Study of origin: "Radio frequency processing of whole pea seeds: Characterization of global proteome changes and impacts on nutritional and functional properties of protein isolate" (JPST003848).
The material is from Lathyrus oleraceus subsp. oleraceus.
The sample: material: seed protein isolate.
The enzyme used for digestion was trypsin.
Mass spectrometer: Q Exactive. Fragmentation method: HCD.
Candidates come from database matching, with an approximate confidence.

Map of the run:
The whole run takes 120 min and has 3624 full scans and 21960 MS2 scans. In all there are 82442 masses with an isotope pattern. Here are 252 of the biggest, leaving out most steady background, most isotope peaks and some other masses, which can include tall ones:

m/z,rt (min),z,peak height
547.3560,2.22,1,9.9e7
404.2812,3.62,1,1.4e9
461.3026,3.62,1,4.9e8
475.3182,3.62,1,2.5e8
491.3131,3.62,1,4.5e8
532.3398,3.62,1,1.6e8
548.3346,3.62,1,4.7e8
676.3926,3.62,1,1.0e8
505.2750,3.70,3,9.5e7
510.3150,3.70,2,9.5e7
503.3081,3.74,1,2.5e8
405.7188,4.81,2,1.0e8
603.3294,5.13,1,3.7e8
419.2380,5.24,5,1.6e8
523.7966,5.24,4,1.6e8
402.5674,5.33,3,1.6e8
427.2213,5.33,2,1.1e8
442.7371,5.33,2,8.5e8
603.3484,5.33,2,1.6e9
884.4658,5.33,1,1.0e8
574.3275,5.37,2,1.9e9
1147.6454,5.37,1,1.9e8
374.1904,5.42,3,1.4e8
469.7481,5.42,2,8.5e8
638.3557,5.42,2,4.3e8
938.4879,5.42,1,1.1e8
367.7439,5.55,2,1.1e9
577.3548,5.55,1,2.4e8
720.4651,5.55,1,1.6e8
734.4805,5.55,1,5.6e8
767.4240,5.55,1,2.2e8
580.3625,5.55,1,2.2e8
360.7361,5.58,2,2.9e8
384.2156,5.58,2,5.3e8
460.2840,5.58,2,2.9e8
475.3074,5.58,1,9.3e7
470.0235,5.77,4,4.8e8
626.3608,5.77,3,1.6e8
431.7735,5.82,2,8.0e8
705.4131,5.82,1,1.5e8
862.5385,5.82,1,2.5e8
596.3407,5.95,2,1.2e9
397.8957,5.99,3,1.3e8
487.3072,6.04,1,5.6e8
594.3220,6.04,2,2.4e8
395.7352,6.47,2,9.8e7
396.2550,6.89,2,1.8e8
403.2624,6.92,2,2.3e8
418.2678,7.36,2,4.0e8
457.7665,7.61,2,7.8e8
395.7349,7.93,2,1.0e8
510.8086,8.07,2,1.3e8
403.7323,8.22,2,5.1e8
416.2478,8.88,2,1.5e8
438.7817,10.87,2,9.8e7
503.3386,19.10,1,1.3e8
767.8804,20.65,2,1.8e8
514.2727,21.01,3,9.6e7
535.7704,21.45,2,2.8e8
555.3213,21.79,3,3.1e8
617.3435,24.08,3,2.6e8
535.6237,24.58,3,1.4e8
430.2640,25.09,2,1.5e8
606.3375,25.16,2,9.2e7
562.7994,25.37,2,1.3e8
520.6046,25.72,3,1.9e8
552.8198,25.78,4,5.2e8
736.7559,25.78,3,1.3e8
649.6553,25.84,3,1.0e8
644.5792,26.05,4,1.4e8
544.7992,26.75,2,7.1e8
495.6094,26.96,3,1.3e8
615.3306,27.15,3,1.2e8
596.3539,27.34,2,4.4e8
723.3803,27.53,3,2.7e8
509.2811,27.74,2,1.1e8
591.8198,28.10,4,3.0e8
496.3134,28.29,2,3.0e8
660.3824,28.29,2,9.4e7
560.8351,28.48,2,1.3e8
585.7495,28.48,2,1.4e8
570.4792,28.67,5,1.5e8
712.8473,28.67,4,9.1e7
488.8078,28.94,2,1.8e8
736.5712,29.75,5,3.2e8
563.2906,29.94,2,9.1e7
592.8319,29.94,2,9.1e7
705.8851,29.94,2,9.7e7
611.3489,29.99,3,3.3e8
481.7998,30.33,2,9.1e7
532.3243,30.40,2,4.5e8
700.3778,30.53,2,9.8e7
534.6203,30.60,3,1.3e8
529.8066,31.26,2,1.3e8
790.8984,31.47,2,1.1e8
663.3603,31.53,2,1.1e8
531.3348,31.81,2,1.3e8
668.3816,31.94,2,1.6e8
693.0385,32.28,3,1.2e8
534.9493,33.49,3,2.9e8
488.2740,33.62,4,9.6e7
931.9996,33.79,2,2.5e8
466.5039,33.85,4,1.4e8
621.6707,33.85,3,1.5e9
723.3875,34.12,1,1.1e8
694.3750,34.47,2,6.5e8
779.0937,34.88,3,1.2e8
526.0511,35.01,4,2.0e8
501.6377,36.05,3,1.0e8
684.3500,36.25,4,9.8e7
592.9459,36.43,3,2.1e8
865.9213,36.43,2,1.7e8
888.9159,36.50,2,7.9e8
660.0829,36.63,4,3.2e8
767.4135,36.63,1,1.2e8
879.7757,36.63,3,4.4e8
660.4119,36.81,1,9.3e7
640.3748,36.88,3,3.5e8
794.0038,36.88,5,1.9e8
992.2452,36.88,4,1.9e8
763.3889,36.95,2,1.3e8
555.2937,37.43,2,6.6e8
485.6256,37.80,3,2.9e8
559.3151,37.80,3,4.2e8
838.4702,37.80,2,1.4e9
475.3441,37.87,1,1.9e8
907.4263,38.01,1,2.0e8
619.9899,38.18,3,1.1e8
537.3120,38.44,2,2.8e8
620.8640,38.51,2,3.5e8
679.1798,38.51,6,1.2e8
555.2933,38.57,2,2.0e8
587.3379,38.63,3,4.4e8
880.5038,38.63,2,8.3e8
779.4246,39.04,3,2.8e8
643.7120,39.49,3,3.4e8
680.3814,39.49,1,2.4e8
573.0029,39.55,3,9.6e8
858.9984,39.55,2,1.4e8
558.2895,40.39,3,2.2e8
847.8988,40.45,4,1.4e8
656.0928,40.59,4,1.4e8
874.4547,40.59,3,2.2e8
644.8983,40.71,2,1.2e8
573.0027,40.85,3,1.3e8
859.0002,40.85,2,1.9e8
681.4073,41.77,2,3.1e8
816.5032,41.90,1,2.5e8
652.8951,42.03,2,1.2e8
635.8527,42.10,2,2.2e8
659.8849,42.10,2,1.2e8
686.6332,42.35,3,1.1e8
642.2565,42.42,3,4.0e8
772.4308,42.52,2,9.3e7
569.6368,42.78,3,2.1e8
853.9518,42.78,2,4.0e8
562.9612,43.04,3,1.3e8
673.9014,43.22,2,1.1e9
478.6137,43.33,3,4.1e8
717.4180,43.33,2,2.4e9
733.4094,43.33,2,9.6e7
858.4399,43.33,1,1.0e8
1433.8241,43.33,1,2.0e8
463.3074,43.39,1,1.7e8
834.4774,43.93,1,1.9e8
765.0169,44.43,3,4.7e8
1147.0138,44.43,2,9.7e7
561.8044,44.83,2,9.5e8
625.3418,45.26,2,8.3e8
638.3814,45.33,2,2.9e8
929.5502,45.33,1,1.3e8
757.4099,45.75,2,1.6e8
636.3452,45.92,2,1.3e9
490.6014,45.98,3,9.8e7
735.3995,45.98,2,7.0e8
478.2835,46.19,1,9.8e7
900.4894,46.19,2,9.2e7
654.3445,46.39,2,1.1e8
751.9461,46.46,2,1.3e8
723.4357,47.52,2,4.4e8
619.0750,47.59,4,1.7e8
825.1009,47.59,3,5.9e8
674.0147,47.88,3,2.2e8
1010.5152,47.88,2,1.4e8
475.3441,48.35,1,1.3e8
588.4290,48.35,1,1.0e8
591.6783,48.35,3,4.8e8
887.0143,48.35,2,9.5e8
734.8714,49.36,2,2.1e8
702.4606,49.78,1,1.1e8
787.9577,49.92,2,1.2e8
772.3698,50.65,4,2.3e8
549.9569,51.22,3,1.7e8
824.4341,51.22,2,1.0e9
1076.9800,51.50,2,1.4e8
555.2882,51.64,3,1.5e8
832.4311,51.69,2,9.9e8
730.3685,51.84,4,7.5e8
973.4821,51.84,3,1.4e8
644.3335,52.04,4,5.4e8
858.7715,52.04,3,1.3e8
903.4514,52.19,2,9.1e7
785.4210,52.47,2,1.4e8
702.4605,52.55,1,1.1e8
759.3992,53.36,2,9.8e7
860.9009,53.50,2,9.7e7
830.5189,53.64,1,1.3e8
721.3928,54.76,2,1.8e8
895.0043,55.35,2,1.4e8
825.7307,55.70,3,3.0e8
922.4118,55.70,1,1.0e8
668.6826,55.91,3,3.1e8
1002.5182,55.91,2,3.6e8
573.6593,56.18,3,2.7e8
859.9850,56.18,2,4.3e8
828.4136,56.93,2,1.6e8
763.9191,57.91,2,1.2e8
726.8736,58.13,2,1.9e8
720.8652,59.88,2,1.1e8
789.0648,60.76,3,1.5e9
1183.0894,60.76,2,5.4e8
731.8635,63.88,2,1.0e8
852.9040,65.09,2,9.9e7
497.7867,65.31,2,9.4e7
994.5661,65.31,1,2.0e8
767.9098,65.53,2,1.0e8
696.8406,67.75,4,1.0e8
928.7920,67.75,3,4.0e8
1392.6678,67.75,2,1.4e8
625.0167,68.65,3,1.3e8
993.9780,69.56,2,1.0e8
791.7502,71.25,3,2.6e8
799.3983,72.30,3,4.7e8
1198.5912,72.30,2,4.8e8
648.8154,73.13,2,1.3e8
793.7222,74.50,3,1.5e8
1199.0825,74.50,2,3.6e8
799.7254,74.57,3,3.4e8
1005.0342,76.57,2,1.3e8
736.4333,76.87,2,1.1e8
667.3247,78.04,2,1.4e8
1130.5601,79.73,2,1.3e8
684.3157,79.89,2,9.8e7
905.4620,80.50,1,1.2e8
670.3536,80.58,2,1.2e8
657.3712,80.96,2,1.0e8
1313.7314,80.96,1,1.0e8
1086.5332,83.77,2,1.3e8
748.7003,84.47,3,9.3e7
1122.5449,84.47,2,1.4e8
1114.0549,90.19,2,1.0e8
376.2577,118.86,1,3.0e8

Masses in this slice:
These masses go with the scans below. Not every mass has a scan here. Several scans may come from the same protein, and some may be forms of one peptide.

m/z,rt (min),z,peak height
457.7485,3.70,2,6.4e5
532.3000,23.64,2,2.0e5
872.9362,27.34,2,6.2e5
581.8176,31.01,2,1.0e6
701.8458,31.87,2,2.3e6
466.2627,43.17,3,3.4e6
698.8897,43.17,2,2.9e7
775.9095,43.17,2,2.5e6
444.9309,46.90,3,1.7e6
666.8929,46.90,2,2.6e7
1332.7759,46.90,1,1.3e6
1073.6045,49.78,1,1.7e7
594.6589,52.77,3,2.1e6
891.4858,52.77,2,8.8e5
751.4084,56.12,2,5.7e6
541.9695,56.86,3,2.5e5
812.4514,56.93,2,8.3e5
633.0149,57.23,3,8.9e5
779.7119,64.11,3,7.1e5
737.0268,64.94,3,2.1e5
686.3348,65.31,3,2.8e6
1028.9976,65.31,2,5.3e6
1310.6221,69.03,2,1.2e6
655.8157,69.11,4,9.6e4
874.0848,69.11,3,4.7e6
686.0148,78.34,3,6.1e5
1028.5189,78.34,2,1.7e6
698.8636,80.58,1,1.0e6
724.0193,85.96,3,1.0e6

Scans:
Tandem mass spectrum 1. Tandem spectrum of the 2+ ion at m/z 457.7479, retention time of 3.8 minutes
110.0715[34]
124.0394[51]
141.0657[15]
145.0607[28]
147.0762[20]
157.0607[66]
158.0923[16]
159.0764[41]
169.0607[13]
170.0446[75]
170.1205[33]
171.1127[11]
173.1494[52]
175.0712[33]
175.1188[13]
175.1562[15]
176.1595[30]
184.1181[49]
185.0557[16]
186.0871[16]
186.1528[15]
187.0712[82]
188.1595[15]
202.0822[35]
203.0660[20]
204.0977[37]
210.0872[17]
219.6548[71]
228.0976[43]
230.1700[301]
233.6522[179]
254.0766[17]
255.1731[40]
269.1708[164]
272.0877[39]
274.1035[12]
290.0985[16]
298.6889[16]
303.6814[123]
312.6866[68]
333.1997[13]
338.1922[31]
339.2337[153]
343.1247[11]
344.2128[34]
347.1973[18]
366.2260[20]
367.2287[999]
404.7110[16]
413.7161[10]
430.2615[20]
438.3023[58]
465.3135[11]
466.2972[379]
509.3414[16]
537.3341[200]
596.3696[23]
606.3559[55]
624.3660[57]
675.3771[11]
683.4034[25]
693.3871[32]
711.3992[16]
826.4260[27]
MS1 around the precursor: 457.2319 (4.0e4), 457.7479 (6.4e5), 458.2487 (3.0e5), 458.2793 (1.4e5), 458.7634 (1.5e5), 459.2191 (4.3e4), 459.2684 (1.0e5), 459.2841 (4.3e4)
Rank 1: [+229.1629]-HVASSNA (prob. 95%)
Protein: Thioredoxin h (trxh, Q9AR82)
Ion assignments: H immonium = 110.0715, int. AS-H2O = 141.0657, int. SS-CO = 147.0762, int. SS-H2O = 157.0607, int. AS = 159.0764, int. VA = 171.1127, int. SS = 175.0712, y2-H2O = 186.0871, y2-NH3 = 187.0712, int. SN = 202.0822, y2 = 204.0977, tag ion = 230.1700, y3-NH3 = 274.1035, b4-H2O++ = 303.6814, b4++ = 312.6866, a1 = 339.2337, b5-H2O++ = 347.1973, b1 = 367.2287, b6-NH3++ = 404.7110, a2 = 438.3023, b2 = 466.2972, a3 = 509.3414, b3 = 537.3341, a4 = 596.3696, b4-H2O = 606.3559, b4 = 624.3660, a5 = 683.4034, b5-H2O = 693.3871, b5 = 711.3992

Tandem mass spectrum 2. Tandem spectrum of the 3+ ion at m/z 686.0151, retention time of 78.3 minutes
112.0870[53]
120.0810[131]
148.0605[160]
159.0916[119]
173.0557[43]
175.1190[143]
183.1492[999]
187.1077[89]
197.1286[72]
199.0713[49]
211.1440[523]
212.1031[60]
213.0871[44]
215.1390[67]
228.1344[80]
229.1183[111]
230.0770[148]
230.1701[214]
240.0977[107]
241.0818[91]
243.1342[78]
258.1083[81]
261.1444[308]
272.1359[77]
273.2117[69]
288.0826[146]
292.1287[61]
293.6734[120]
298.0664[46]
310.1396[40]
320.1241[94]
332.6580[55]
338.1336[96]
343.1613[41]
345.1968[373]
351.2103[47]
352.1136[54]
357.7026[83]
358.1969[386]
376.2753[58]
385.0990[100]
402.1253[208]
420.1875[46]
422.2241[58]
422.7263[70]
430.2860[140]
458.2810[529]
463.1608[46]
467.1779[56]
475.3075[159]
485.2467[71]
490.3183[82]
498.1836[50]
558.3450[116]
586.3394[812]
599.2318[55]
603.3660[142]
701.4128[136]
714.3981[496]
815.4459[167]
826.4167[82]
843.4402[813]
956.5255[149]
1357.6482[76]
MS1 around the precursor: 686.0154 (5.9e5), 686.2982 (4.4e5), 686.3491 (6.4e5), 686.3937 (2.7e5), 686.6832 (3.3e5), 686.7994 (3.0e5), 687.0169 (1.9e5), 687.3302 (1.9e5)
Rank 1: [+229.1629]-DLQQEINDGDVEIPLE (prob. 99%)
Protein: a variant or close relative of 60S ribosomal protein L12-3 (KIW84_057711, A0A9D4VX85)
Ion assignments: y1 = 148.0605, int. DG = 173.0557, int. IP-CO = 183.1492, int. IP = 211.1440, int. IN = 228.1344, int. VE = 229.1183, int. ND = 230.0770, tag ion = 230.1701, int. QE-H2O = 240.0977, y2-H2O = 243.1342, int. QE = 258.1083, y2 = 261.1444, int. DGD = 288.0826, int. IND = 343.1613, b1 = 345.1968, y3 = 358.1969, int. NDGD = 402.1253, a2 = 430.2860, b2 = 458.2810, a3 = 558.3450, b3 = 586.3394, b4 = 714.3981, a5 = 815.4459, b5-NH3 = 826.4167, b5 = 843.4402, b6 = 956.5255, b10 = 1357.6482

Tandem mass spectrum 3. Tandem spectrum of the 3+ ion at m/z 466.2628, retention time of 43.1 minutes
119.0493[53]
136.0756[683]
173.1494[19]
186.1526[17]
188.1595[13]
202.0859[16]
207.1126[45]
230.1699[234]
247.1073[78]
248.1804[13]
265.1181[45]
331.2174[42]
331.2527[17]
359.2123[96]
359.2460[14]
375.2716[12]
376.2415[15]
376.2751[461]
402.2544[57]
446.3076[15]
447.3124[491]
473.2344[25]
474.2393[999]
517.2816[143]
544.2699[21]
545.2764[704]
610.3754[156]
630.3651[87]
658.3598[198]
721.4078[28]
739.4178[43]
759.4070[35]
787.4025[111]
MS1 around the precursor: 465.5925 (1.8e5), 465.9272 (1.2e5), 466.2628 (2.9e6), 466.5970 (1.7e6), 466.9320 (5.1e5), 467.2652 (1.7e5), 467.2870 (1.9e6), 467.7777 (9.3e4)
Rank 1: [+229.1629]-EDAIEYAK[+229.1629] (prob. 99%)
Protein: argininosuccinate synthase (KIW84_042023, A0A9D4XBQ5)
Ion assignments: Y immonium = 136.0756, tag ion = 230.1699, a1 = 331.2174, b1 = 359.2123, y1-NH3 = 359.2460, y1 = 376.2751, y2 = 447.3124, b2 = 474.2393, a3 = 517.2816, b3 = 545.2764, y3 = 610.3754, a4 = 630.3651, b4 = 658.3598, y4-H2O = 721.4078, y4 = 739.4178, a5 = 759.4070, b5 = 787.4025

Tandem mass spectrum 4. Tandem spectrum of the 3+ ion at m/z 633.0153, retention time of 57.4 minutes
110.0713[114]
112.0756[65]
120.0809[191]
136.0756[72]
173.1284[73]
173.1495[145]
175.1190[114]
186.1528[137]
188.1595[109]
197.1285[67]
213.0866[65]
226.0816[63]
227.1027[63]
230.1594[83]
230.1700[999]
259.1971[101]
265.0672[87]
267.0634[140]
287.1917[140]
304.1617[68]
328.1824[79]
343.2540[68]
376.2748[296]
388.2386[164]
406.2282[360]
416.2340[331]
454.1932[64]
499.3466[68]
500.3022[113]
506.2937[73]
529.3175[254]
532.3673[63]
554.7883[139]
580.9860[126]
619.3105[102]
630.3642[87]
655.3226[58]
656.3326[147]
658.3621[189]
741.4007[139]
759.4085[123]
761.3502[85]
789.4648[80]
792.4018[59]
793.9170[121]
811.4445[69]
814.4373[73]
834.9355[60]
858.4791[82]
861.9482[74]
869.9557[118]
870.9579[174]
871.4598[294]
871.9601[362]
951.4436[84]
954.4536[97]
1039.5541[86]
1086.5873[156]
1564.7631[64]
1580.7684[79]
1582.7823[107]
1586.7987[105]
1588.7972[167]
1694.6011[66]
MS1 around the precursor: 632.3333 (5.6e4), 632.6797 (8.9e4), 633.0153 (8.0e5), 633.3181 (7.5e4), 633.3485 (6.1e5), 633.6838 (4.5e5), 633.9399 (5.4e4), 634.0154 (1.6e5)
Rank 1: none found

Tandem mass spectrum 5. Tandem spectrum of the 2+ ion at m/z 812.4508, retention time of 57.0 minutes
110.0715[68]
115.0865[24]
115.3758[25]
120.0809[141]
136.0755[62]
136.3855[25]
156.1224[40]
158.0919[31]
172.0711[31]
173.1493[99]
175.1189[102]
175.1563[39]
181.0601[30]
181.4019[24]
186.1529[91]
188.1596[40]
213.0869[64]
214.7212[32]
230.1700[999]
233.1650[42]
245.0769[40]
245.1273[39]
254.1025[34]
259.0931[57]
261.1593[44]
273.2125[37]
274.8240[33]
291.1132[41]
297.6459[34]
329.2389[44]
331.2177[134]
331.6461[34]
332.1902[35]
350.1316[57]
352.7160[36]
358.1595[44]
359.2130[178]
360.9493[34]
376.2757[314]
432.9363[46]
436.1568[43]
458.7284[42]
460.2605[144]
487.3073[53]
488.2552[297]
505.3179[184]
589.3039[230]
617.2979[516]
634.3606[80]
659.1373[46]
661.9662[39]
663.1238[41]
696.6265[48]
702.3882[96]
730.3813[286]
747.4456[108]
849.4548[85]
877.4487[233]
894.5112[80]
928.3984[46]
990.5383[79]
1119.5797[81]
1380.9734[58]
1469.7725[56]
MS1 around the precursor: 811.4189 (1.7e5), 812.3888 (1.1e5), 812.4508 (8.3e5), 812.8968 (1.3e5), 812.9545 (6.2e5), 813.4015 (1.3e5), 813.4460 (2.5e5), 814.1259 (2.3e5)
Rank 1: [+229.1629]-EEEIFLEEK[+229.1629] (prob. 99%)
Protein: DUF6817 domain-containing protein (KIW84_063203, A0A9D5A9B5)
Ion assignments: F immonium = 120.0809, tag ion = 230.1700, int. IF-CO = 233.1650, int. EE = 259.0931, int. IF = 261.1593, a1 = 331.2177, b1 = 359.2130, y1 = 376.2757, a2 = 460.2605, y2-H2O = 487.3073, b2 = 488.2552, y2 = 505.3179, a3 = 589.3039, b3 = 617.2979, y3 = 634.3606, a4 = 702.3882, b4 = 730.3813, y4 = 747.4456, a5 = 849.4548, b5 = 877.4487, y5 = 894.5112, b6 = 990.5383, b7 = 1119.5797

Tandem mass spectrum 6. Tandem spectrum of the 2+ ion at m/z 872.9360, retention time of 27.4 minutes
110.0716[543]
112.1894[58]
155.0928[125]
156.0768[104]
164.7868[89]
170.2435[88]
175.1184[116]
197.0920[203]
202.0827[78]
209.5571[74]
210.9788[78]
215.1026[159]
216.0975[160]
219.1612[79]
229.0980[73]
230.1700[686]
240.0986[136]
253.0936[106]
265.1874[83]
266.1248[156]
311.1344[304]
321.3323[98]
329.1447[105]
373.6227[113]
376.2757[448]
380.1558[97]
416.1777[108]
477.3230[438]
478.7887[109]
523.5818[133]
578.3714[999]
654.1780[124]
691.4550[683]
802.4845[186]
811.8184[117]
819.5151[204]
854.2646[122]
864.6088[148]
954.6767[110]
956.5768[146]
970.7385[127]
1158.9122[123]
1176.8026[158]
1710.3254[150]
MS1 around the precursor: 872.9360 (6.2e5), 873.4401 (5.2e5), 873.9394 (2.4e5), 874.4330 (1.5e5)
Rank 1: [+42.0106]-ATNSSNGDHQLTTK[+229.1629] (prob. 99%)
Protein: UDP-glucuronate decarboxylase (KIW84_057832, A0A9D4X711)
Ion assignments: H immonium = 110.0716, b2-H2O = 197.0920, int. NS = 202.0827, b2 = 215.1026, int. TN = 216.0975, tag ion = 230.1700, int. DH = 253.0936, int. HQ = 266.1248, b3-H2O = 311.1344, b3 = 329.1447, y1 = 376.2757, b4 = 416.1777, y2 = 477.3230, y3 = 578.3714, y4 = 691.4550, y5-NH3 = 802.4845, y5 = 819.5151, y6 = 956.5768

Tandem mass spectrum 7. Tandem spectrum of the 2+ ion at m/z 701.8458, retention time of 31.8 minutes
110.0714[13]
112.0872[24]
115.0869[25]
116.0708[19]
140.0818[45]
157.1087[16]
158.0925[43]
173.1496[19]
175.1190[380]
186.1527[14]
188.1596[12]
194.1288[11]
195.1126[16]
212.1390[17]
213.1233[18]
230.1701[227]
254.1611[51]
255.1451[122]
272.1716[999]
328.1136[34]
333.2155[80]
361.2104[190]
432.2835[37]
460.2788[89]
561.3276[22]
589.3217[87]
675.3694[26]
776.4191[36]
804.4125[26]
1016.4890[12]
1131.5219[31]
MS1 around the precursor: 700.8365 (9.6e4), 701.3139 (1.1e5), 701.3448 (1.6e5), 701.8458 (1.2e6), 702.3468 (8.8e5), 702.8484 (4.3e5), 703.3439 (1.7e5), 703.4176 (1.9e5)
Rank 1: [+229.1629]-MVENTPDDPR (prob. 99%)
Protein: UDP-glucuronate decarboxylase (KIW84_057832, A0A9D4X711)
Ion assignments: R-NH3 immonium = 112.0872, y1-H2O = 157.1087, y1-NH3 = 158.0925, y1 = 175.1190, tag ion = 230.1701, y2-H2O = 254.1611, y2-NH3 = 255.1451, y2 = 272.1716, int. PDD = 328.1136, a1 = 333.2155, b1 = 361.2104, a2 = 432.2835, b2 = 460.2788, a3 = 561.3276, b3 = 589.3217, a5 = 776.4191, b5 = 804.4125, b7 = 1016.4890, b8 = 1131.5219

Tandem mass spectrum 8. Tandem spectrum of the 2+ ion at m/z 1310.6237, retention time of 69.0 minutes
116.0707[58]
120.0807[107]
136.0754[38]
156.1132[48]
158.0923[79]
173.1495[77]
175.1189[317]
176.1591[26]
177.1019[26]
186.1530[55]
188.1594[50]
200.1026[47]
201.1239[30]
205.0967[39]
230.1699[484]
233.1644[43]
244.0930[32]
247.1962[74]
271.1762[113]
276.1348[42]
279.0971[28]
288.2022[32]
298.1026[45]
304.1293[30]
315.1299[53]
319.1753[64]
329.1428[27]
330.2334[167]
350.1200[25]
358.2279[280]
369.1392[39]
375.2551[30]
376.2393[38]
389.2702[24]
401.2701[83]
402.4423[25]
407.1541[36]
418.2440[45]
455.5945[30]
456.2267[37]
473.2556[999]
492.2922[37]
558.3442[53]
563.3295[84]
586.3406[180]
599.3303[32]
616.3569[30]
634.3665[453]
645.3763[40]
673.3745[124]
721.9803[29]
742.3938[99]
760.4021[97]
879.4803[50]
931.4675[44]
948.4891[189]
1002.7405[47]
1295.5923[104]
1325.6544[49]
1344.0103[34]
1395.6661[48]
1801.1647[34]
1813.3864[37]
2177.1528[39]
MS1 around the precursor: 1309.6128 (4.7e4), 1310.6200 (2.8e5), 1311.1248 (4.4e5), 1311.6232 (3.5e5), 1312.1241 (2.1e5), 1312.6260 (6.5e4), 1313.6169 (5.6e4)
Rank 1: [+229.1629]-QDISSFEGSDVYDQADAAGFIR (prob. 99%)
Protein: argininosuccinate synthase (KIW84_042023, A0A9D4XBQ5)
Ion assignments: F immonium = 120.0807, Y immonium = 136.0754, y1-NH3 = 158.0923, y1 = 175.1189, int. GF-CO = 177.1019, int. QA = 200.1026, int. IS = 201.1239, int. GF = 205.0967, tag ion = 230.1699, int. DQ = 244.0930, y2-NH3 = 271.1762, int. AGF = 276.1348, int. YD = 279.0971, y2 = 288.2022, int. DQA = 315.1299, int. ADAA = 329.1428, a1 = 330.2334, b1 = 358.2279, int. YDQ = 407.1541, y3-NH3 = 418.2440, b2-NH3 = 456.2267, b2 = 473.2556, y4 = 492.2922, a3 = 558.3442, y5 = 563.3295, b3 = 586.3406, y6 = 634.3665, a4 = 645.3763, b4 = 673.3745, b5-H2O = 742.3938, b5 = 760.4021, y9-NH3 = 931.4675, y9 = 948.4891, b10 = 1295.5923, y12 = 1325.6544

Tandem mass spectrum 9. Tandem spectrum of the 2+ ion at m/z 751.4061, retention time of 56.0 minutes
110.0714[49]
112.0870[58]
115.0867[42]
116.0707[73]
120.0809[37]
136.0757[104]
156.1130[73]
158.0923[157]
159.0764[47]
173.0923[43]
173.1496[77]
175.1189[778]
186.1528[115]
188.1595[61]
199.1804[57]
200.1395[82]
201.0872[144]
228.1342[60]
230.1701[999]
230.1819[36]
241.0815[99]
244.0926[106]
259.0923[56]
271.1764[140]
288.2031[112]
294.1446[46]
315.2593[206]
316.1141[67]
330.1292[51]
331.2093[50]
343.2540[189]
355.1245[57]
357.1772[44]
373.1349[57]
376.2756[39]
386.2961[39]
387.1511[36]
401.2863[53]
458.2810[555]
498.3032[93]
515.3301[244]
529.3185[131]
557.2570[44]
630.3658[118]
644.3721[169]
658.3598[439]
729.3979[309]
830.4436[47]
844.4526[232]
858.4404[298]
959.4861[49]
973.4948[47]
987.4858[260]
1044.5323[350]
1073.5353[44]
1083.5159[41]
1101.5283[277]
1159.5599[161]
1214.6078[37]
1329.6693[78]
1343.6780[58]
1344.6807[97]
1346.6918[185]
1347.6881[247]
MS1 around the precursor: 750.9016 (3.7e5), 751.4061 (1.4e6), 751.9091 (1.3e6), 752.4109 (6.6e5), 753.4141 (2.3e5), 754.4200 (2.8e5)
Rank 1: [+229.1629]-LDAEAEENLLR (prob. 99%)
Protein: ARM repeat superfamily protein (KIW84_075582, A0A9D4VX26)
Ion assignments: R-NH3 immonium = 112.0870, y1-NH3 = 158.0923, int. AE-CO = 173.0923, y1 = 175.1189, int. NL-CO = 200.1395, int. AE = 201.0872, int. NL = 228.1342, tag ion = 230.1701, int. EE-H2O = 241.0815, int. EN = 244.0926, int. EE = 259.0923, y2-NH3 = 271.1764, y2 = 288.2031, a1 = 315.2593, int. DAE = 316.1141, int. EAE = 330.1292, b1 = 343.2540, int. EEN-H2O = 355.1245, int. ENL = 357.1772, int. EEN = 373.1349, int. DAEA = 387.1511, y3 = 401.2863, b2 = 458.2810, y4-NH3 = 498.3032, y4 = 515.3301, b3 = 529.3185, a4 = 630.3658, y5 = 644.3721, b4 = 658.3598, b5 = 729.3979, a6 = 830.4436, y7 = 844.4526, b6 = 858.4404, a7 = 959.4861, y8 = 973.4948, b7 = 987.4858, y9 = 1044.5323, a8 = 1073.5353, b8-H2O = 1083.5159, b8 = 1101.5283, y10 = 1159.5599, b9 = 1214.6078

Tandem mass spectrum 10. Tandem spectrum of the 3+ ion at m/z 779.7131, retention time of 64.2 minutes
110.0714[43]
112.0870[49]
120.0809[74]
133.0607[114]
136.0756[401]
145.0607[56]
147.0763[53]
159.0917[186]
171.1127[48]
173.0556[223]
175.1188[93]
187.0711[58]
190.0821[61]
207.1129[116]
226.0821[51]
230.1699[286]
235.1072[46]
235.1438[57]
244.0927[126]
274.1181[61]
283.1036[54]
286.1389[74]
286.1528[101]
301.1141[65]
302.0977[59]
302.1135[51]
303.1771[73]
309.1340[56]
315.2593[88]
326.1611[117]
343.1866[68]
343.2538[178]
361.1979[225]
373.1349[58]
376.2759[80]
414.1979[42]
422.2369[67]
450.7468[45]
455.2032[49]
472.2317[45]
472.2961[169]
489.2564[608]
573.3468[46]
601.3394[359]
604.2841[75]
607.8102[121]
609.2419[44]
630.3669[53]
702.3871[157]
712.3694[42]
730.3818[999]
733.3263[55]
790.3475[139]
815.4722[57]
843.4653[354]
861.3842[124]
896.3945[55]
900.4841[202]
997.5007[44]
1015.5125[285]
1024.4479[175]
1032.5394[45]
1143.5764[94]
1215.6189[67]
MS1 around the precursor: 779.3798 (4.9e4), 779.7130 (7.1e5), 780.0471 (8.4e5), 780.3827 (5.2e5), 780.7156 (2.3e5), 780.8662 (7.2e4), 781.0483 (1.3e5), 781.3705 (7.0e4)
Rank 1: [+229.1629]-IEEELGDQAVYAGEDWRQ (prob. 99%)
Protein: phosphopyruvate hydratase (KIW84_020109, A0A9D4Y9L9)
Ion assignments: R-NH3 immonium = 112.0870, Y immonium = 136.0756, int. GD-CO = 145.0607, y1 = 147.0763, W immonium = 159.0917, int. LG = 171.1127, int. GD = 173.0556, int. GE = 187.0711, int. YA-CO = 207.1129, tag ion = 230.1699, int. YA = 235.1072, int. DQ = 244.0927, int. DW-CO = 274.1181, int. LGD = 286.1389, y2-NH3 = 286.1528, int. GDQ = 301.1141, int. GED = 302.0977, int. DW = 302.1135, y2 = 303.1771, a1 = 315.2593, int. WR = 343.1866, b1 = 343.2538, int. AGED = 373.1349, int. LGDQ = 414.1979, y3-NH3 = 472.2317, b2 = 472.2961, y3 = 489.2564, a3 = 573.3468, b3 = 601.3394, y4 = 604.2841, a4 = 702.3871, b4-H2O = 712.3694, b4 = 730.3818, y5 = 733.3263, y6 = 790.3475, a5 = 815.4722, b5 = 843.4653, y7 = 861.3842, b6 = 900.4841, b7-H2O = 997.5007, b7 = 1015.5125, y8 = 1024.4479, b8 = 1143.5764

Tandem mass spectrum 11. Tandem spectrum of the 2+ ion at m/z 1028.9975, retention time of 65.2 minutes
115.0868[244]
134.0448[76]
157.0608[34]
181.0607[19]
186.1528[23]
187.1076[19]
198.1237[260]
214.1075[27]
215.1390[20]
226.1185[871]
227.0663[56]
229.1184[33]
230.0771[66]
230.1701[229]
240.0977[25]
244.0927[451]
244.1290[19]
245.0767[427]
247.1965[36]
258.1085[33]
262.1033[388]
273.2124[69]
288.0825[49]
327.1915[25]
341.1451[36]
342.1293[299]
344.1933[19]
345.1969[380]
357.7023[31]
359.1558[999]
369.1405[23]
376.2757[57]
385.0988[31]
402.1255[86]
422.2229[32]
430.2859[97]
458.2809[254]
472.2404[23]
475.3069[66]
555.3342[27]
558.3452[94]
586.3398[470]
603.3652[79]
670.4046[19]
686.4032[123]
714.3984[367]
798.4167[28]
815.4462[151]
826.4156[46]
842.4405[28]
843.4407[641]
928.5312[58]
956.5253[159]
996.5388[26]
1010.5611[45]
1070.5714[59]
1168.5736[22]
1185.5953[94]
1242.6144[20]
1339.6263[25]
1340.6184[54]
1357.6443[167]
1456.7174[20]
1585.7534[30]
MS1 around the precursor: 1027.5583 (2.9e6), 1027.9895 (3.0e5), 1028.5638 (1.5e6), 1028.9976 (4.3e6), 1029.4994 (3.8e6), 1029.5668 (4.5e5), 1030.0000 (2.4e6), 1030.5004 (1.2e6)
Rank 1: [+229.1629]-DLQQEINDGDVEIPQD (prob. 99%)
Protein: 60S ribosomal protein L12-3 (KIW84_057711, A0A9D4VX85)
Ion assignments: y1 = 134.0448, int. PQ-CO = 198.1237, int. PQ = 226.1185, int. VE = 229.1184, int. ND = 230.0771, tag ion = 230.1701, int. QE-H2O = 240.0977, y2-H2O = 244.0927, y2-NH3 = 245.0767, int. QE = 258.1085, y2 = 262.1033, int. DGD = 288.0825, y3-H2O = 341.1451, y3-NH3 = 342.1293, b1 = 345.1969, y3 = 359.1558, int. NDGD = 402.1255, a2 = 430.2859, b2 = 458.2809, y4 = 472.2404, a3 = 558.3452, b3 = 586.3398, a4 = 686.4032, b4 = 714.3984, a5 = 815.4462, b5-NH3 = 826.4156, b5 = 843.4407, a6 = 928.5312, b6 = 956.5253, b7 = 1070.5714, b8-NH3 = 1168.5736, b8 = 1185.5953, b9 = 1242.6144, b10-H2O = 1339.6263, b10-NH3 = 1340.6184, b10 = 1357.6443, b11 = 1456.7174, b12 = 1585.7534

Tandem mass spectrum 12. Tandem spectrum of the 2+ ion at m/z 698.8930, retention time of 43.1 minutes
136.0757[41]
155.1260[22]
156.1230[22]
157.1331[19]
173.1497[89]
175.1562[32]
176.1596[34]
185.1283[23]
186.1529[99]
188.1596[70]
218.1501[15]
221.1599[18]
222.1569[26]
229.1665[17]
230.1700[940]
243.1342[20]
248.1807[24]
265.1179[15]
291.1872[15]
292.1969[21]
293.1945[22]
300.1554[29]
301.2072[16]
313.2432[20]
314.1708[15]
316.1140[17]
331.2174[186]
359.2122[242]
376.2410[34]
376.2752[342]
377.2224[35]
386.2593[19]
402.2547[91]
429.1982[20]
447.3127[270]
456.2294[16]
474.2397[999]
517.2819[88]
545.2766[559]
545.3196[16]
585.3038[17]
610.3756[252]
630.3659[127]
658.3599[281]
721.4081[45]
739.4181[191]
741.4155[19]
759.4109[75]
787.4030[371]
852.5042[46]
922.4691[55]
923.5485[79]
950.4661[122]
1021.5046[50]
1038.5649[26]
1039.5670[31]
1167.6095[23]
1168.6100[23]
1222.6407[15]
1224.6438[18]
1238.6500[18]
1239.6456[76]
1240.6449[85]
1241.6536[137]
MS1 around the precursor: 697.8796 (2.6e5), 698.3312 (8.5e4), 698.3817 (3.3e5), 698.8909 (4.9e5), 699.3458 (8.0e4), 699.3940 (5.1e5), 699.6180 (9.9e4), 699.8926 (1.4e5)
The same neutral mass as scan 3, at another charge and at about the same time. Recurring here: that scan's b2, b3, b4, b5, y1, y2, y3 and y4.
Rank 1: [+229.1629]-EDAIEYAK[+229.1629] (prob. 99%)
Protein: argininosuccinate synthase (KIW84_042023, A0A9D4XBQ5)
Ion assignments: Y immonium = 136.0757, int. AI-CO = 157.1331, int. AI = 185.1283, tag ion = 230.1700, int. IE = 243.1342, int. DAI = 300.1554, int. AIE = 314.1708, a1 = 331.2174, b1 = 359.2122, y1 = 376.2752, int. DAIE = 429.1982, y2 = 447.3127, b2-H2O = 456.2294, b2 = 474.2397, a3 = 517.2819, b3 = 545.2766, y3 = 610.3756, a4 = 630.3659, b4 = 658.3599, y4-H2O = 721.4081, y4 = 739.4181, a5 = 759.4109, b5 = 787.4030, y5 = 852.5042, a6 = 922.4691, b6 = 950.4661, b7 = 1021.5046, y7 = 1038.5649, y7 isotope = 1039.5670

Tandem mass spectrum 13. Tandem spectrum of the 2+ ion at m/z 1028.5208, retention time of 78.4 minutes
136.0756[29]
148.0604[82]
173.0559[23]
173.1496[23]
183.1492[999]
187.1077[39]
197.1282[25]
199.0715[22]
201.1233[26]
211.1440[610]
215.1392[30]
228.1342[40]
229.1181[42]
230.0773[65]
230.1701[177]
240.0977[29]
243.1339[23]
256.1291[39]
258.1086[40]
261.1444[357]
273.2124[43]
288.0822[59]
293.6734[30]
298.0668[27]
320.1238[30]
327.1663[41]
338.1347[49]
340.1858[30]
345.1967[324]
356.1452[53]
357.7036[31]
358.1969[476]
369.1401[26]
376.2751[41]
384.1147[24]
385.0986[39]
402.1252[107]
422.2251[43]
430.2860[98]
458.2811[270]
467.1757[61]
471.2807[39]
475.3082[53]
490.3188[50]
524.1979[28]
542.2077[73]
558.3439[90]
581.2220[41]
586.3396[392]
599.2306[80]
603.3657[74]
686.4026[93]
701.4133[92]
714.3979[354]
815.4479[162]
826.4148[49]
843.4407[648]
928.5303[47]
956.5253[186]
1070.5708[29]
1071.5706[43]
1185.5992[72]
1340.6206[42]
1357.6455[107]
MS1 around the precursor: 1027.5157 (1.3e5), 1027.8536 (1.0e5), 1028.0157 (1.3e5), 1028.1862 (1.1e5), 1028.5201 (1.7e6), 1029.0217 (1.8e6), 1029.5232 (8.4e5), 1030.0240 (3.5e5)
Same neutral mass as scan 2, in a different charge state and at about the same time. Shared peaks include scan 2's b3, b4, b5, b6, b10, y1, y2 and y3.
Rank 1: [+229.1629]-DLQQEINDGDVEIPLE (prob. 99%)
Protein: a variant or close relative of 60S ribosomal protein L12-3 (KIW84_057711, A0A9D4VX85)
Ion assignments: y1 = 148.0604, int. DG = 173.0559, int. IP-CO = 183.1492, int. VE-CO = 201.1233, int. IP = 211.1440, int. IN = 228.1342, int. VE = 229.1181, int. ND = 230.0773, tag ion = 230.1701, int. QE-H2O = 240.0977, y2-H2O = 243.1339, int. QE = 258.1086, y2 = 261.1444, int. DGD = 288.0822, y3-H2O = 340.1858, b1 = 345.1967, y3 = 358.1969, int. NDGD = 402.1252, a2 = 430.2860, b2 = 458.2811, y4 = 471.2807, a3 = 558.3439, b3 = 586.3396, a4 = 686.4026, b4 = 714.3979, a5 = 815.4479, b5-NH3 = 826.4148, b5 = 843.4407, a6 = 928.5303, b6 = 956.5253, b7 = 1070.5708, b8 = 1185.5992, b10-NH3 = 1340.6206, b10 = 1357.6455

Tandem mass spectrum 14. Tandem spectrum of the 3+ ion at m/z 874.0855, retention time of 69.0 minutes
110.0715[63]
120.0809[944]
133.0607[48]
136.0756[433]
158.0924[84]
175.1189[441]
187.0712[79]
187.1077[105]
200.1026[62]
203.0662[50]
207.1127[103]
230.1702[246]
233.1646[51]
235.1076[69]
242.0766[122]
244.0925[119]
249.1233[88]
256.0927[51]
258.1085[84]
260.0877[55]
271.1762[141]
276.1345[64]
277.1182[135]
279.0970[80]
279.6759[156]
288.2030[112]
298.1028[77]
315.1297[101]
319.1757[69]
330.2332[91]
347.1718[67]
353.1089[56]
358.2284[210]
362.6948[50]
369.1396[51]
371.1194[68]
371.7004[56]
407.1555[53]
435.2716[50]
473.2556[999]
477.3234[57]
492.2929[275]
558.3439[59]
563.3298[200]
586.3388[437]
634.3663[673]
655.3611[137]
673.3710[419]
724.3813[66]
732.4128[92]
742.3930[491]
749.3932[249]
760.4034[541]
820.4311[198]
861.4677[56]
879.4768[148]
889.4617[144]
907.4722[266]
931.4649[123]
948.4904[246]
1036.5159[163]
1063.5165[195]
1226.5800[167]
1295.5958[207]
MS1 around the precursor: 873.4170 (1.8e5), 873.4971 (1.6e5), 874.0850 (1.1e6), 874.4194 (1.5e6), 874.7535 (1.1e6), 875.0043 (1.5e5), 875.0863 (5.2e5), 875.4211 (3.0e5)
Same neutral mass as scan 8, in a different charge state and at about the same time. Recurring here: that scan's b5, b10, y1, y2, y4, y5, y6 and y9.
Rank 1: [+229.1629]-QDISSFEGSDVYDQADAAGFIR (prob. 99%)
Protein: argininosuccinate synthase (KIW84_042023, A0A9D4XBQ5)
Ion assignments: F immonium = 120.0809, Y immonium = 136.0756, y1-NH3 = 158.0924, y1 = 175.1189, int. EG = 187.0712, int. QA = 200.1026, int. SD = 203.0662, int. SF-CO = 207.1127, tag ion = 230.1702, int. SF = 235.1076, int. GSD-H2O = 242.0766, int. DQ = 244.0925, int. FE-CO = 249.1233, int. ADA = 258.1085, int. GSD = 260.0877, y2-NH3 = 271.1762, int. AGF = 276.1345, int. FE = 277.1182, int. YD = 279.0970, y2 = 288.2030, int. DQA = 315.1297, a1 = 330.2332, int. AAGF = 347.1718, b1 = 358.2284, int. YDQ = 407.1555, y3 = 435.2716, b2 = 473.2556, y4 = 492.2929, a3 = 558.3439, y5 = 563.3298, b3 = 586.3388, y6 = 634.3663, b4-H2O = 655.3611, b4 = 673.3710, a5 = 732.4128, b5-H2O = 742.3930, y7 = 749.3932, b5 = 760.4034, y8 = 820.4311, a6 = 879.4768, b6-H2O = 889.4617, b6 = 907.4722, y9-NH3 = 931.4649, y9 = 948.4904, b7 = 1036.5159, y10 = 1063.5165, y11 = 1226.5800, b10 = 1295.5958

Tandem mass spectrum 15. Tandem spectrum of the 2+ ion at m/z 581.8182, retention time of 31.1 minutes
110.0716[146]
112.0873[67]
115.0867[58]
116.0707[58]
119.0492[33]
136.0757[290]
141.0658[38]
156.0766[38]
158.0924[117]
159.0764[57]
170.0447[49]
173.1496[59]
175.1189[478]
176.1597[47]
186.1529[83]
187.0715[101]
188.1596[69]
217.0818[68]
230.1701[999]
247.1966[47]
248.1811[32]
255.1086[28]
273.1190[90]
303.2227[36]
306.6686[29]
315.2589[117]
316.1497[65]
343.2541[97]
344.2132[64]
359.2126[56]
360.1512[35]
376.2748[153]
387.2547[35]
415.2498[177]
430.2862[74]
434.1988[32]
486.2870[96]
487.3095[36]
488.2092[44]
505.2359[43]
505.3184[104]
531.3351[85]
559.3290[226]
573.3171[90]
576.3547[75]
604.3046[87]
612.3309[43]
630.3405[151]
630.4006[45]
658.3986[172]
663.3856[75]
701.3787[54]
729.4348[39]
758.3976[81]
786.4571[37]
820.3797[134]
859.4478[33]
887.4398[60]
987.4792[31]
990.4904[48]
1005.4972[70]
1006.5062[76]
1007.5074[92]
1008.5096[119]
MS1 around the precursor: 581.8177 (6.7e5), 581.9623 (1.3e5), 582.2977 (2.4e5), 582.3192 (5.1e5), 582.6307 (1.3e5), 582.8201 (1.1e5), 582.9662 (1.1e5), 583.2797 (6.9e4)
Rank 1: [+229.1629]-ISEVAGSDR (prob. 99%)
Protein: Adenylosuccinate synthetase 1 (KIW84_073435, A0A9D4ZXC8)
Ion assignments: R-NH3 immonium = 112.0873, y1-NH3 = 158.0924, y1 = 175.1189, tag ion = 230.1701, y2-NH3 = 273.1190, a1 = 315.2589, int. SEV = 316.1497, b1 = 343.2541, y3-NH3 = 360.1512, b2 = 430.2862, y4 = 434.1988, y5-NH3 = 488.2092, y5 = 505.2359, a3 = 531.3351, b3 = 559.3290, y6 = 604.3046, a4 = 630.4006, b4 = 658.3986, b5 = 729.4348, b6 = 786.4571, y8 = 820.3797

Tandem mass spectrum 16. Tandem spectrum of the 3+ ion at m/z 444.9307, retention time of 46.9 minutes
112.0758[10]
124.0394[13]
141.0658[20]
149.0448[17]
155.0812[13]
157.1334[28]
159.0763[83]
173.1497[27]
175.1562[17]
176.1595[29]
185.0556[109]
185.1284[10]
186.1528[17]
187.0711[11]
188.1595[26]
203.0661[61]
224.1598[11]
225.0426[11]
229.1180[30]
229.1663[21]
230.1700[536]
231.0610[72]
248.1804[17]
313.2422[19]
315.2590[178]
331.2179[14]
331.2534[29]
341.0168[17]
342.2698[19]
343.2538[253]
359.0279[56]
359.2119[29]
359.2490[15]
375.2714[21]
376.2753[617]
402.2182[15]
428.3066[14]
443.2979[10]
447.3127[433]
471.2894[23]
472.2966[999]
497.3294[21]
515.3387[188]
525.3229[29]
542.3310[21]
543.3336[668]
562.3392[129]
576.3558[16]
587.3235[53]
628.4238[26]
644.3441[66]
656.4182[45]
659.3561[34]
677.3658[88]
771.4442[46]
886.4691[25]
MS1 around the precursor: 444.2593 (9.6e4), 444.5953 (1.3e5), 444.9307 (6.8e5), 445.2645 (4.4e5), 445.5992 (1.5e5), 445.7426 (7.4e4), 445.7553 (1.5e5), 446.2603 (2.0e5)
Rank 1: [+229.1629]-ELDGLEAK[+229.1629] (prob. 99%)
Protein: argininosuccinate synthase (KIW84_042023, A0A9D4XBQ5)
Ion assignments: y2++ = 224.1598, int. LD = 229.1180, tag ion = 230.1700, a1 = 331.2179, b1 = 359.2119, y1-NH3 = 359.2490, y1 = 376.2753, y2 = 447.3127, b2 = 472.2966, y3 = 576.3558, b3 = 587.3235, b4 = 644.3441, b6 = 886.4691

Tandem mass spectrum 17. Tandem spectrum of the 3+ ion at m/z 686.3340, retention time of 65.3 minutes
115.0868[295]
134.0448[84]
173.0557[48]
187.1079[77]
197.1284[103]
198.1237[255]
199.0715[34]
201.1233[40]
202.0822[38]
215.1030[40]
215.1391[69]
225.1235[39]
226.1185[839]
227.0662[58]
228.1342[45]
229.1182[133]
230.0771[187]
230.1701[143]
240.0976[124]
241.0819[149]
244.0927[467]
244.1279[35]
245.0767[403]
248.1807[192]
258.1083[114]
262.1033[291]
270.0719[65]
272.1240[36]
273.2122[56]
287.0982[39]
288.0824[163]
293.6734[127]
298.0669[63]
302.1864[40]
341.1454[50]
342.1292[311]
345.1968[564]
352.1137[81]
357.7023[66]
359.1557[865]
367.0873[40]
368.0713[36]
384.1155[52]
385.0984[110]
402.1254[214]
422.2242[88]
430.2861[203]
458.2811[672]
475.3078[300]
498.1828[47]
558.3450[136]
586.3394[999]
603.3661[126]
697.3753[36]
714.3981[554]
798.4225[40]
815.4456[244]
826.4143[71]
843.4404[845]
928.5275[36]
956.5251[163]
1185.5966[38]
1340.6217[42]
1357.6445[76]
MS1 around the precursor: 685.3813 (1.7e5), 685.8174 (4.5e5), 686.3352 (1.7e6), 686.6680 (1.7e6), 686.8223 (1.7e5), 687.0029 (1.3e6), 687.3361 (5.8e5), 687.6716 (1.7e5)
The same neutral mass as scan 11, in a different charge state and at about the same time. Shared peaks include that scan's b4, b5, b6, b8, b10, y1, y2 and y3.
Rank 1: [+229.1629]-DLQQEINDGDVEIPQD (prob. 99%)
Protein: 60S ribosomal protein L12-3 (KIW84_057711, A0A9D4VX85)
Ion assignments: y1 = 134.0448, int. DG = 173.0557, int. DV-CO = 187.1079, int. PQ-CO = 198.1237, int. VE-CO = 201.1233, int. ND-CO = 202.0822, int. DV = 215.1030, int. PQ = 226.1185, int. IN = 228.1342, int. VE = 229.1182, int. ND = 230.0771, tag ion = 230.1701, int. QE-H2O = 240.0976, y2-H2O = 244.0927, y2-NH3 = 245.0767, int. QE = 258.1083, y2 = 262.1033, int. GDV = 272.1240, int. NDG = 287.0982, int. DGD = 288.0824, y3-H2O = 341.1454, y3-NH3 = 342.1292, b1 = 345.1968, y3 = 359.1557, int. NDGD = 402.1254, a2 = 430.2861, b2 = 458.2811, a3 = 558.3450, b3 = 586.3394, b4-NH3 = 697.3753, b4 = 714.3981, a5 = 815.4456, b5-NH3 = 826.4143, b5 = 843.4404, a6 = 928.5275, b6 = 956.5251, b8 = 1185.5966, b10-NH3 = 1340.6217, b10 = 1357.6445

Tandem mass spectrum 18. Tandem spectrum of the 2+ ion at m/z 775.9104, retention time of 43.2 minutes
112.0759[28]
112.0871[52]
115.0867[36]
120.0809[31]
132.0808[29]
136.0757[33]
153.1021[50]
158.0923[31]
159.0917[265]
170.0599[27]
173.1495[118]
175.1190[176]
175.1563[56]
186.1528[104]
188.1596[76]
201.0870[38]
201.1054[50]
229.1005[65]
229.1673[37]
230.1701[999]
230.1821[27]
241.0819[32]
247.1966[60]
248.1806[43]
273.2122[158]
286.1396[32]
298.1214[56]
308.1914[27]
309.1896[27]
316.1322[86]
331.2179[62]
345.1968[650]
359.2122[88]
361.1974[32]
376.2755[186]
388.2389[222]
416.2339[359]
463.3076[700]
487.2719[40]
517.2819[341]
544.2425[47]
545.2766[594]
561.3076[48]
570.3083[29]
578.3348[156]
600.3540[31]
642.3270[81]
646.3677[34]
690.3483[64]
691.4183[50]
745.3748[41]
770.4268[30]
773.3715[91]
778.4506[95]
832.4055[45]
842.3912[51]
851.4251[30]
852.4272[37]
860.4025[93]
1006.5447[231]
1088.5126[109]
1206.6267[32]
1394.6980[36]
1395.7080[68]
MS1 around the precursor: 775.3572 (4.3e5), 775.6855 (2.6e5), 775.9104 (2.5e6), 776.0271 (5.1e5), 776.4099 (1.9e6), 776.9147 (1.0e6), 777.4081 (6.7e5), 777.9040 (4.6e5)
Rank 1: [+229.1629]-DAEPMSIDSK[+229.1629] (prob. 99%)
Protein: peptidylprolyl isomerase (KIW84_046116, A0A9D4XQM5)
Ion assignments: int. AE = 201.0870, int. PM-CO = 201.1054, int. PM = 229.1005, tag ion = 230.1701, int. PMS-H2O = 298.1214, int. PMS = 316.1322, b1 = 345.1968, y1 = 376.2755, a2 = 388.2389, b2 = 416.2339, y2 = 463.3076, a3 = 517.2819, int. PMSID = 544.2425, b3 = 545.2766, y3-NH3 = 561.3076, y3 = 578.3348, b4 = 642.3270, y4 = 691.4183, a5 = 745.3748, b5 = 773.3715, y5 = 778.4506, a6 = 832.4055, b6-H2O = 842.3912, b6 = 860.4025, y7 = 1006.5447, b8 = 1088.5126, y9 = 1206.6267

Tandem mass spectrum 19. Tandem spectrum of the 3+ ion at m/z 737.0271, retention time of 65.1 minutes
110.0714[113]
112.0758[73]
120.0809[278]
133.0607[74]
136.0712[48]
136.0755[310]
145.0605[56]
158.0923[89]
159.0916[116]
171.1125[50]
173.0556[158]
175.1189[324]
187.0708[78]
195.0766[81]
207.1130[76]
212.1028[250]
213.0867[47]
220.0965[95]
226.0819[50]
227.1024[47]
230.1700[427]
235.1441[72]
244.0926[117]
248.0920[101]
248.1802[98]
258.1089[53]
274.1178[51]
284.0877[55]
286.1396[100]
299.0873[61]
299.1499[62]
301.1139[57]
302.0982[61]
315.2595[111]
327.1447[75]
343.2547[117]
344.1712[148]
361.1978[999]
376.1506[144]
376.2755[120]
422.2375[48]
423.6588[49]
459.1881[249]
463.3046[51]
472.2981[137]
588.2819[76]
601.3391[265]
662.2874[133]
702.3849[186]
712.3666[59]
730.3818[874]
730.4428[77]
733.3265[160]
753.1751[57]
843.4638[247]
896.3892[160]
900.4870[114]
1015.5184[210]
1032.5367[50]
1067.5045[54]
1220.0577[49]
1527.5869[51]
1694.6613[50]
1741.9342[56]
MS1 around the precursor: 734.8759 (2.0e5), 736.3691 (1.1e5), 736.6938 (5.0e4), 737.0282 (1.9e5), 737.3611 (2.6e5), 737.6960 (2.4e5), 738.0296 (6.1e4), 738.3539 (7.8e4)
Relative to scan 10, the neutral mass is about 128.06 Da lighter. The peaks in common include scan 10's b1, b2, b3, b4, b5, b6 and b7. Shifted by that mass: that scan's y2 to 175.1189 (y1 here), y3 to 361.1978 (y2 here), y6 to 662.2874 (y5 here), y7 to 733.3265 (y6 here), y8 to 896.3892 (y7 here).
Rank 1: [+229.1629]-IEEELGDQAVYAGEDWR (prob. 99%)
Protein: phosphopyruvate hydratase (KIW84_020109, A0A9D4Y9L9)
Ion assignments: Y immonium = 136.0755, int. GD-CO = 145.0605, y1-NH3 = 158.0923, W immonium = 159.0916, int. LG = 171.1125, int. GD = 173.0556, y1 = 175.1189, int. GE = 187.0708, tag ion = 230.1700, int. DQ = 244.0926, int. AGE = 258.1089, int. GED-H2O = 284.0877, int. LGD = 286.1396, int. GDQ = 301.1139, int. GED = 302.0982, a1 = 315.2595, b1 = 343.2547, y2-NH3 = 344.1712, y2 = 361.1978, b2 = 472.2981, b3 = 601.3391, y5 = 662.2874, a4 = 702.3849, b4-H2O = 712.3666, b4 = 730.3818, y6 = 733.3265, b5 = 843.4638, y7 = 896.3892, b6 = 900.4870, b7 = 1015.5184

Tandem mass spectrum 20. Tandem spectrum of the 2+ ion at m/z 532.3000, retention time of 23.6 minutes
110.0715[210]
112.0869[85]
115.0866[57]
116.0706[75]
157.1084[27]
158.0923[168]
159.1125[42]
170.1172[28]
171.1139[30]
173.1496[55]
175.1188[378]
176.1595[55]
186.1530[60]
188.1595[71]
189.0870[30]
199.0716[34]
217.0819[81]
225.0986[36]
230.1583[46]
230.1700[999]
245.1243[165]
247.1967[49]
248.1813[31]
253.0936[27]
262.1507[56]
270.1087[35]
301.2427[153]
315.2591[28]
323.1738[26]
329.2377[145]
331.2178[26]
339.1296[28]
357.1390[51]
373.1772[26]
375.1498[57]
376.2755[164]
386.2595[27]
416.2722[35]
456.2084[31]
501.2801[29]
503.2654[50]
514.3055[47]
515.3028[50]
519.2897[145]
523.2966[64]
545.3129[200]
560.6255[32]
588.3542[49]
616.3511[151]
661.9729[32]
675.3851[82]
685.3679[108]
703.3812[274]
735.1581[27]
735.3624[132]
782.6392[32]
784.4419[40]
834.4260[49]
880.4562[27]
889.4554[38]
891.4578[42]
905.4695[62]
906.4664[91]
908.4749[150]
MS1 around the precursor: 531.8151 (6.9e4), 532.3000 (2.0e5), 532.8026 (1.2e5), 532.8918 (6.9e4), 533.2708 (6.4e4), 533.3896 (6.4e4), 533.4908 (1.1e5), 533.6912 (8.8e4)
Rank 1: [+229.1629]-VSEASVSR (prob. 99%)
Protein: Adenylosuccinate synthetase 1 (KIW84_073435, A0A9D4ZXC8)
Ion assignments: R-NH3 immonium = 112.0869, y1-H2O = 157.1084, y1-NH3 = 158.0923, y1 = 175.1188, tag ion = 230.1700, y2-NH3 = 245.1243, y2 = 262.1507, a1 = 301.2427, b1 = 329.2377, int. SEAS = 375.1498, b2 = 416.2722, y5-H2O = 501.2801, y5 = 519.2897, precursor-H2O++ = 523.2966, b3 = 545.3129, a4 = 588.3542, b4 = 616.3511, a5 = 675.3851, b5-H2O = 685.3679, b5 = 703.3812, y7 = 735.3624, b6-H2O = 784.4419

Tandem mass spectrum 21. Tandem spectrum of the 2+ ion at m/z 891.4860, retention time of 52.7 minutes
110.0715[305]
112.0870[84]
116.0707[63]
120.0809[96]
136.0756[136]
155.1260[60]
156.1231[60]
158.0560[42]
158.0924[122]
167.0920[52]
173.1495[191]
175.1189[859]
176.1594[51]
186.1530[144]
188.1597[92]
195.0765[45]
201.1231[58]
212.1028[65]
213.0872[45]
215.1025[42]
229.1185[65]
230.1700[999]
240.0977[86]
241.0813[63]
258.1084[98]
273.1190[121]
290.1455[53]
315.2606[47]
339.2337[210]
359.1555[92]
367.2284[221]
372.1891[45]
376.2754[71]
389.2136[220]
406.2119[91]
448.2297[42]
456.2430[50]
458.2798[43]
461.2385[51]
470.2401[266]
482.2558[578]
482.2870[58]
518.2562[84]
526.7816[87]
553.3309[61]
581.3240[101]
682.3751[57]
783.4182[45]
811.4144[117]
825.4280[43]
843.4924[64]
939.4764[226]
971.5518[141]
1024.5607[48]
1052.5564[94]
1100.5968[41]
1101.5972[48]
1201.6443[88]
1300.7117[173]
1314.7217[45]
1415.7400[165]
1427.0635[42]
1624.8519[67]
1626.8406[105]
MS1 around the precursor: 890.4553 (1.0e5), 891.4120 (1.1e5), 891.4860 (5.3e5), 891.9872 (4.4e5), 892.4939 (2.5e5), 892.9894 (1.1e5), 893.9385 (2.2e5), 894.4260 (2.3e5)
Rank 1: [+229.1629]-HDVTEQLLVEVDR (prob. 99%)
Protein: UDP-glucuronate decarboxylase (KIW84_057832, A0A9D4X711)
Ion assignments: H immonium = 110.0715, R-NH3 immonium = 112.0870, y1-NH3 = 158.0924, y1 = 175.1189, int. VT = 201.1231, int. DV = 215.1025, int. VE = 229.1185, tag ion = 230.1700, int. EQ-H2O = 240.0977, int. EQ = 258.1084, y2-NH3 = 273.1190, y2 = 290.1455, a1 = 339.2337, int. TEQ = 359.1555, b1 = 367.2284, y3-NH3 = 372.1891, y3 = 389.2136, b6-H2O++ = 461.2385, b6++ = 470.2401, b2 = 482.2558, y4 = 518.2562, b7++ = 526.7816, a3 = 553.3309, b3 = 581.3240, b4 = 682.3751, a5 = 783.4182, b5 = 811.4144, y7 = 843.4924, b6 = 939.4764, y8 = 971.5518, a7 = 1024.5607, b7 = 1052.5564, y9 = 1100.5968, y9 isotope = 1101.5972, y10 = 1201.6443, y11 = 1300.7117, y12 = 1415.7400

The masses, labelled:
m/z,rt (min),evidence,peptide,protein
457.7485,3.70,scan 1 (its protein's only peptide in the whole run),[+229.1629]-HVASSNA,trxh (rests on one peptide)
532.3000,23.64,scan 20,[+229.1629]-VSEASVSR,Adenylosuccinate synthetase 1 (A0A9D4ZXC8)
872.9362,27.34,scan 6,[+42.0106]-ATNSSNGDHQLTTK[+229.1629],UDP-glucuronate decarboxylase (A0A9D4X711)
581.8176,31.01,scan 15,[+229.1629]-ISEVAGSDR,Adenylosuccinate synthetase 1 (A0A9D4ZXC8)
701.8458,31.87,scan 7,[+229.1629]-MVENTPDDPR,UDP-glucuronate decarboxylase (A0A9D4X711)
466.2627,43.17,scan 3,[+229.1629]-EDAIEYAK[+229.1629],argininosuccinate synthase (A0A9D4XBQ5)
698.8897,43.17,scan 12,[+229.1629]-EDAIEYAK[+229.1629],argininosuccinate synthase (A0A9D4XBQ5)
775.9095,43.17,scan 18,[+229.1629]-DAEPMSIDSK[+229.1629],peptidylprolyl isomerase (A0A9D4XQM5)
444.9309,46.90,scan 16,[+229.1629]-ELDGLEAK[+229.1629],argininosuccinate synthase (A0A9D4XBQ5)
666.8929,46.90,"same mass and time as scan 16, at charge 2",[+229.1629]-ELDGLEAK[+229.1629],argininosuccinate synthase (A0A9D4XBQ5)
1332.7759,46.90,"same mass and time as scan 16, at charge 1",[+229.1629]-ELDGLEAK[+229.1629],argininosuccinate synthase (A0A9D4XBQ5)
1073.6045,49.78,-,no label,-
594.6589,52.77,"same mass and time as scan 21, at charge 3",[+229.1629]-HDVTEQLLVEVDR,UDP-glucuronate decarboxylase (A0A9D4X711)
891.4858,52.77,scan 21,[+229.1629]-HDVTEQLLVEVDR,UDP-glucuronate decarboxylase (A0A9D4X711)
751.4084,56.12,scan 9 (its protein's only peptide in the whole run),[+229.1629]-LDAEAEENLLR,ARM repeat superfamily protein (A0A9D4VX26) (rests on one peptide)
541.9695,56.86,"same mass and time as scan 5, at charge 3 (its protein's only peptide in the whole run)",[+229.1629]-EEEIFLEEK[+229.1629],DUF6817 domain-containing protein (A0A9D5A9B5) (rests on one peptide)
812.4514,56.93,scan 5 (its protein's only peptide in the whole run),[+229.1629]-EEEIFLEEK[+229.1629],DUF6817 domain-containing protein (A0A9D5A9B5) (rests on one peptide)
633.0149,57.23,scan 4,no label,-
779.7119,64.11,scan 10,[+229.1629]-IEEELGDQAVYAGEDWRQ,phosphopyruvate hydratase (A0A9D4Y9L9)
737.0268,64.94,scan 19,[+229.1629]-IEEELGDQAVYAGEDWR,phosphopyruvate hydratase (A0A9D4Y9L9)
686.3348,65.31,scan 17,[+229.1629]-DLQQEINDGDVEIPQD,60S ribosomal protein L12-3 (A0A9D4VX85)
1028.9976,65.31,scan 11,[+229.1629]-DLQQEINDGDVEIPQD,60S ribosomal protein L12-3 (A0A9D4VX85)
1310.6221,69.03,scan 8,[+229.1629]-QDISSFEGSDVYDQADAAGFIR,argininosuccinate synthase (A0A9D4XBQ5)
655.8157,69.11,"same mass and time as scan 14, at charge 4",[+229.1629]-QDISSFEGSDVYDQADAAGFIR,argininosuccinate synthase (A0A9D4XBQ5)
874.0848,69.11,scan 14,[+229.1629]-QDISSFEGSDVYDQADAAGFIR,argininosuccinate synthase (A0A9D4XBQ5)
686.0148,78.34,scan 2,[+229.1629]-DLQQEINDGDVEIPLE,a variant or close relative of 60S ribosomal protein L12-3 (A0A9D4VX85)
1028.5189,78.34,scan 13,[+229.1629]-DLQQEINDGDVEIPLE,a variant or close relative of 60S ribosomal protein L12-3 (A0A9D4VX85)
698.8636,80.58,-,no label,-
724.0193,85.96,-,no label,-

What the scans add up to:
- Scans 2, 11, 13 and 17: 2 peptides of 60S ribosomal protein L12-3 (KIW84_057711, A0A9D4VX85) or of its close relatives.
- Scans 3, 8, 12, 14 and 16: 3 peptides of argininosuccinate synthase (KIW84_042023, A0A9D4XBQ5). These scans cover residues 121-128, 232-239 and 441-462 of its 478 residues.
- Scans 6, 7 and 21: 3 peptides of UDP-glucuronate decarboxylase (KIW84_057832, A0A9D4X711). These scans cover residues 2-15, 88-100 and 295-304 of its 346 residues.
- Scans 10 and 19: 2 peptides of phosphopyruvate hydratase (KIW84_020109, A0A9D4Y9L9). These scans cover residues 456-473 of its 473 residues.
- Scans 15 and 20: 2 peptides of Adenylosuccinate synthetase 1 (KIW84_073435, A0A9D4ZXC8). These scans cover residues 121-128 and 246-254 of its 298 residues.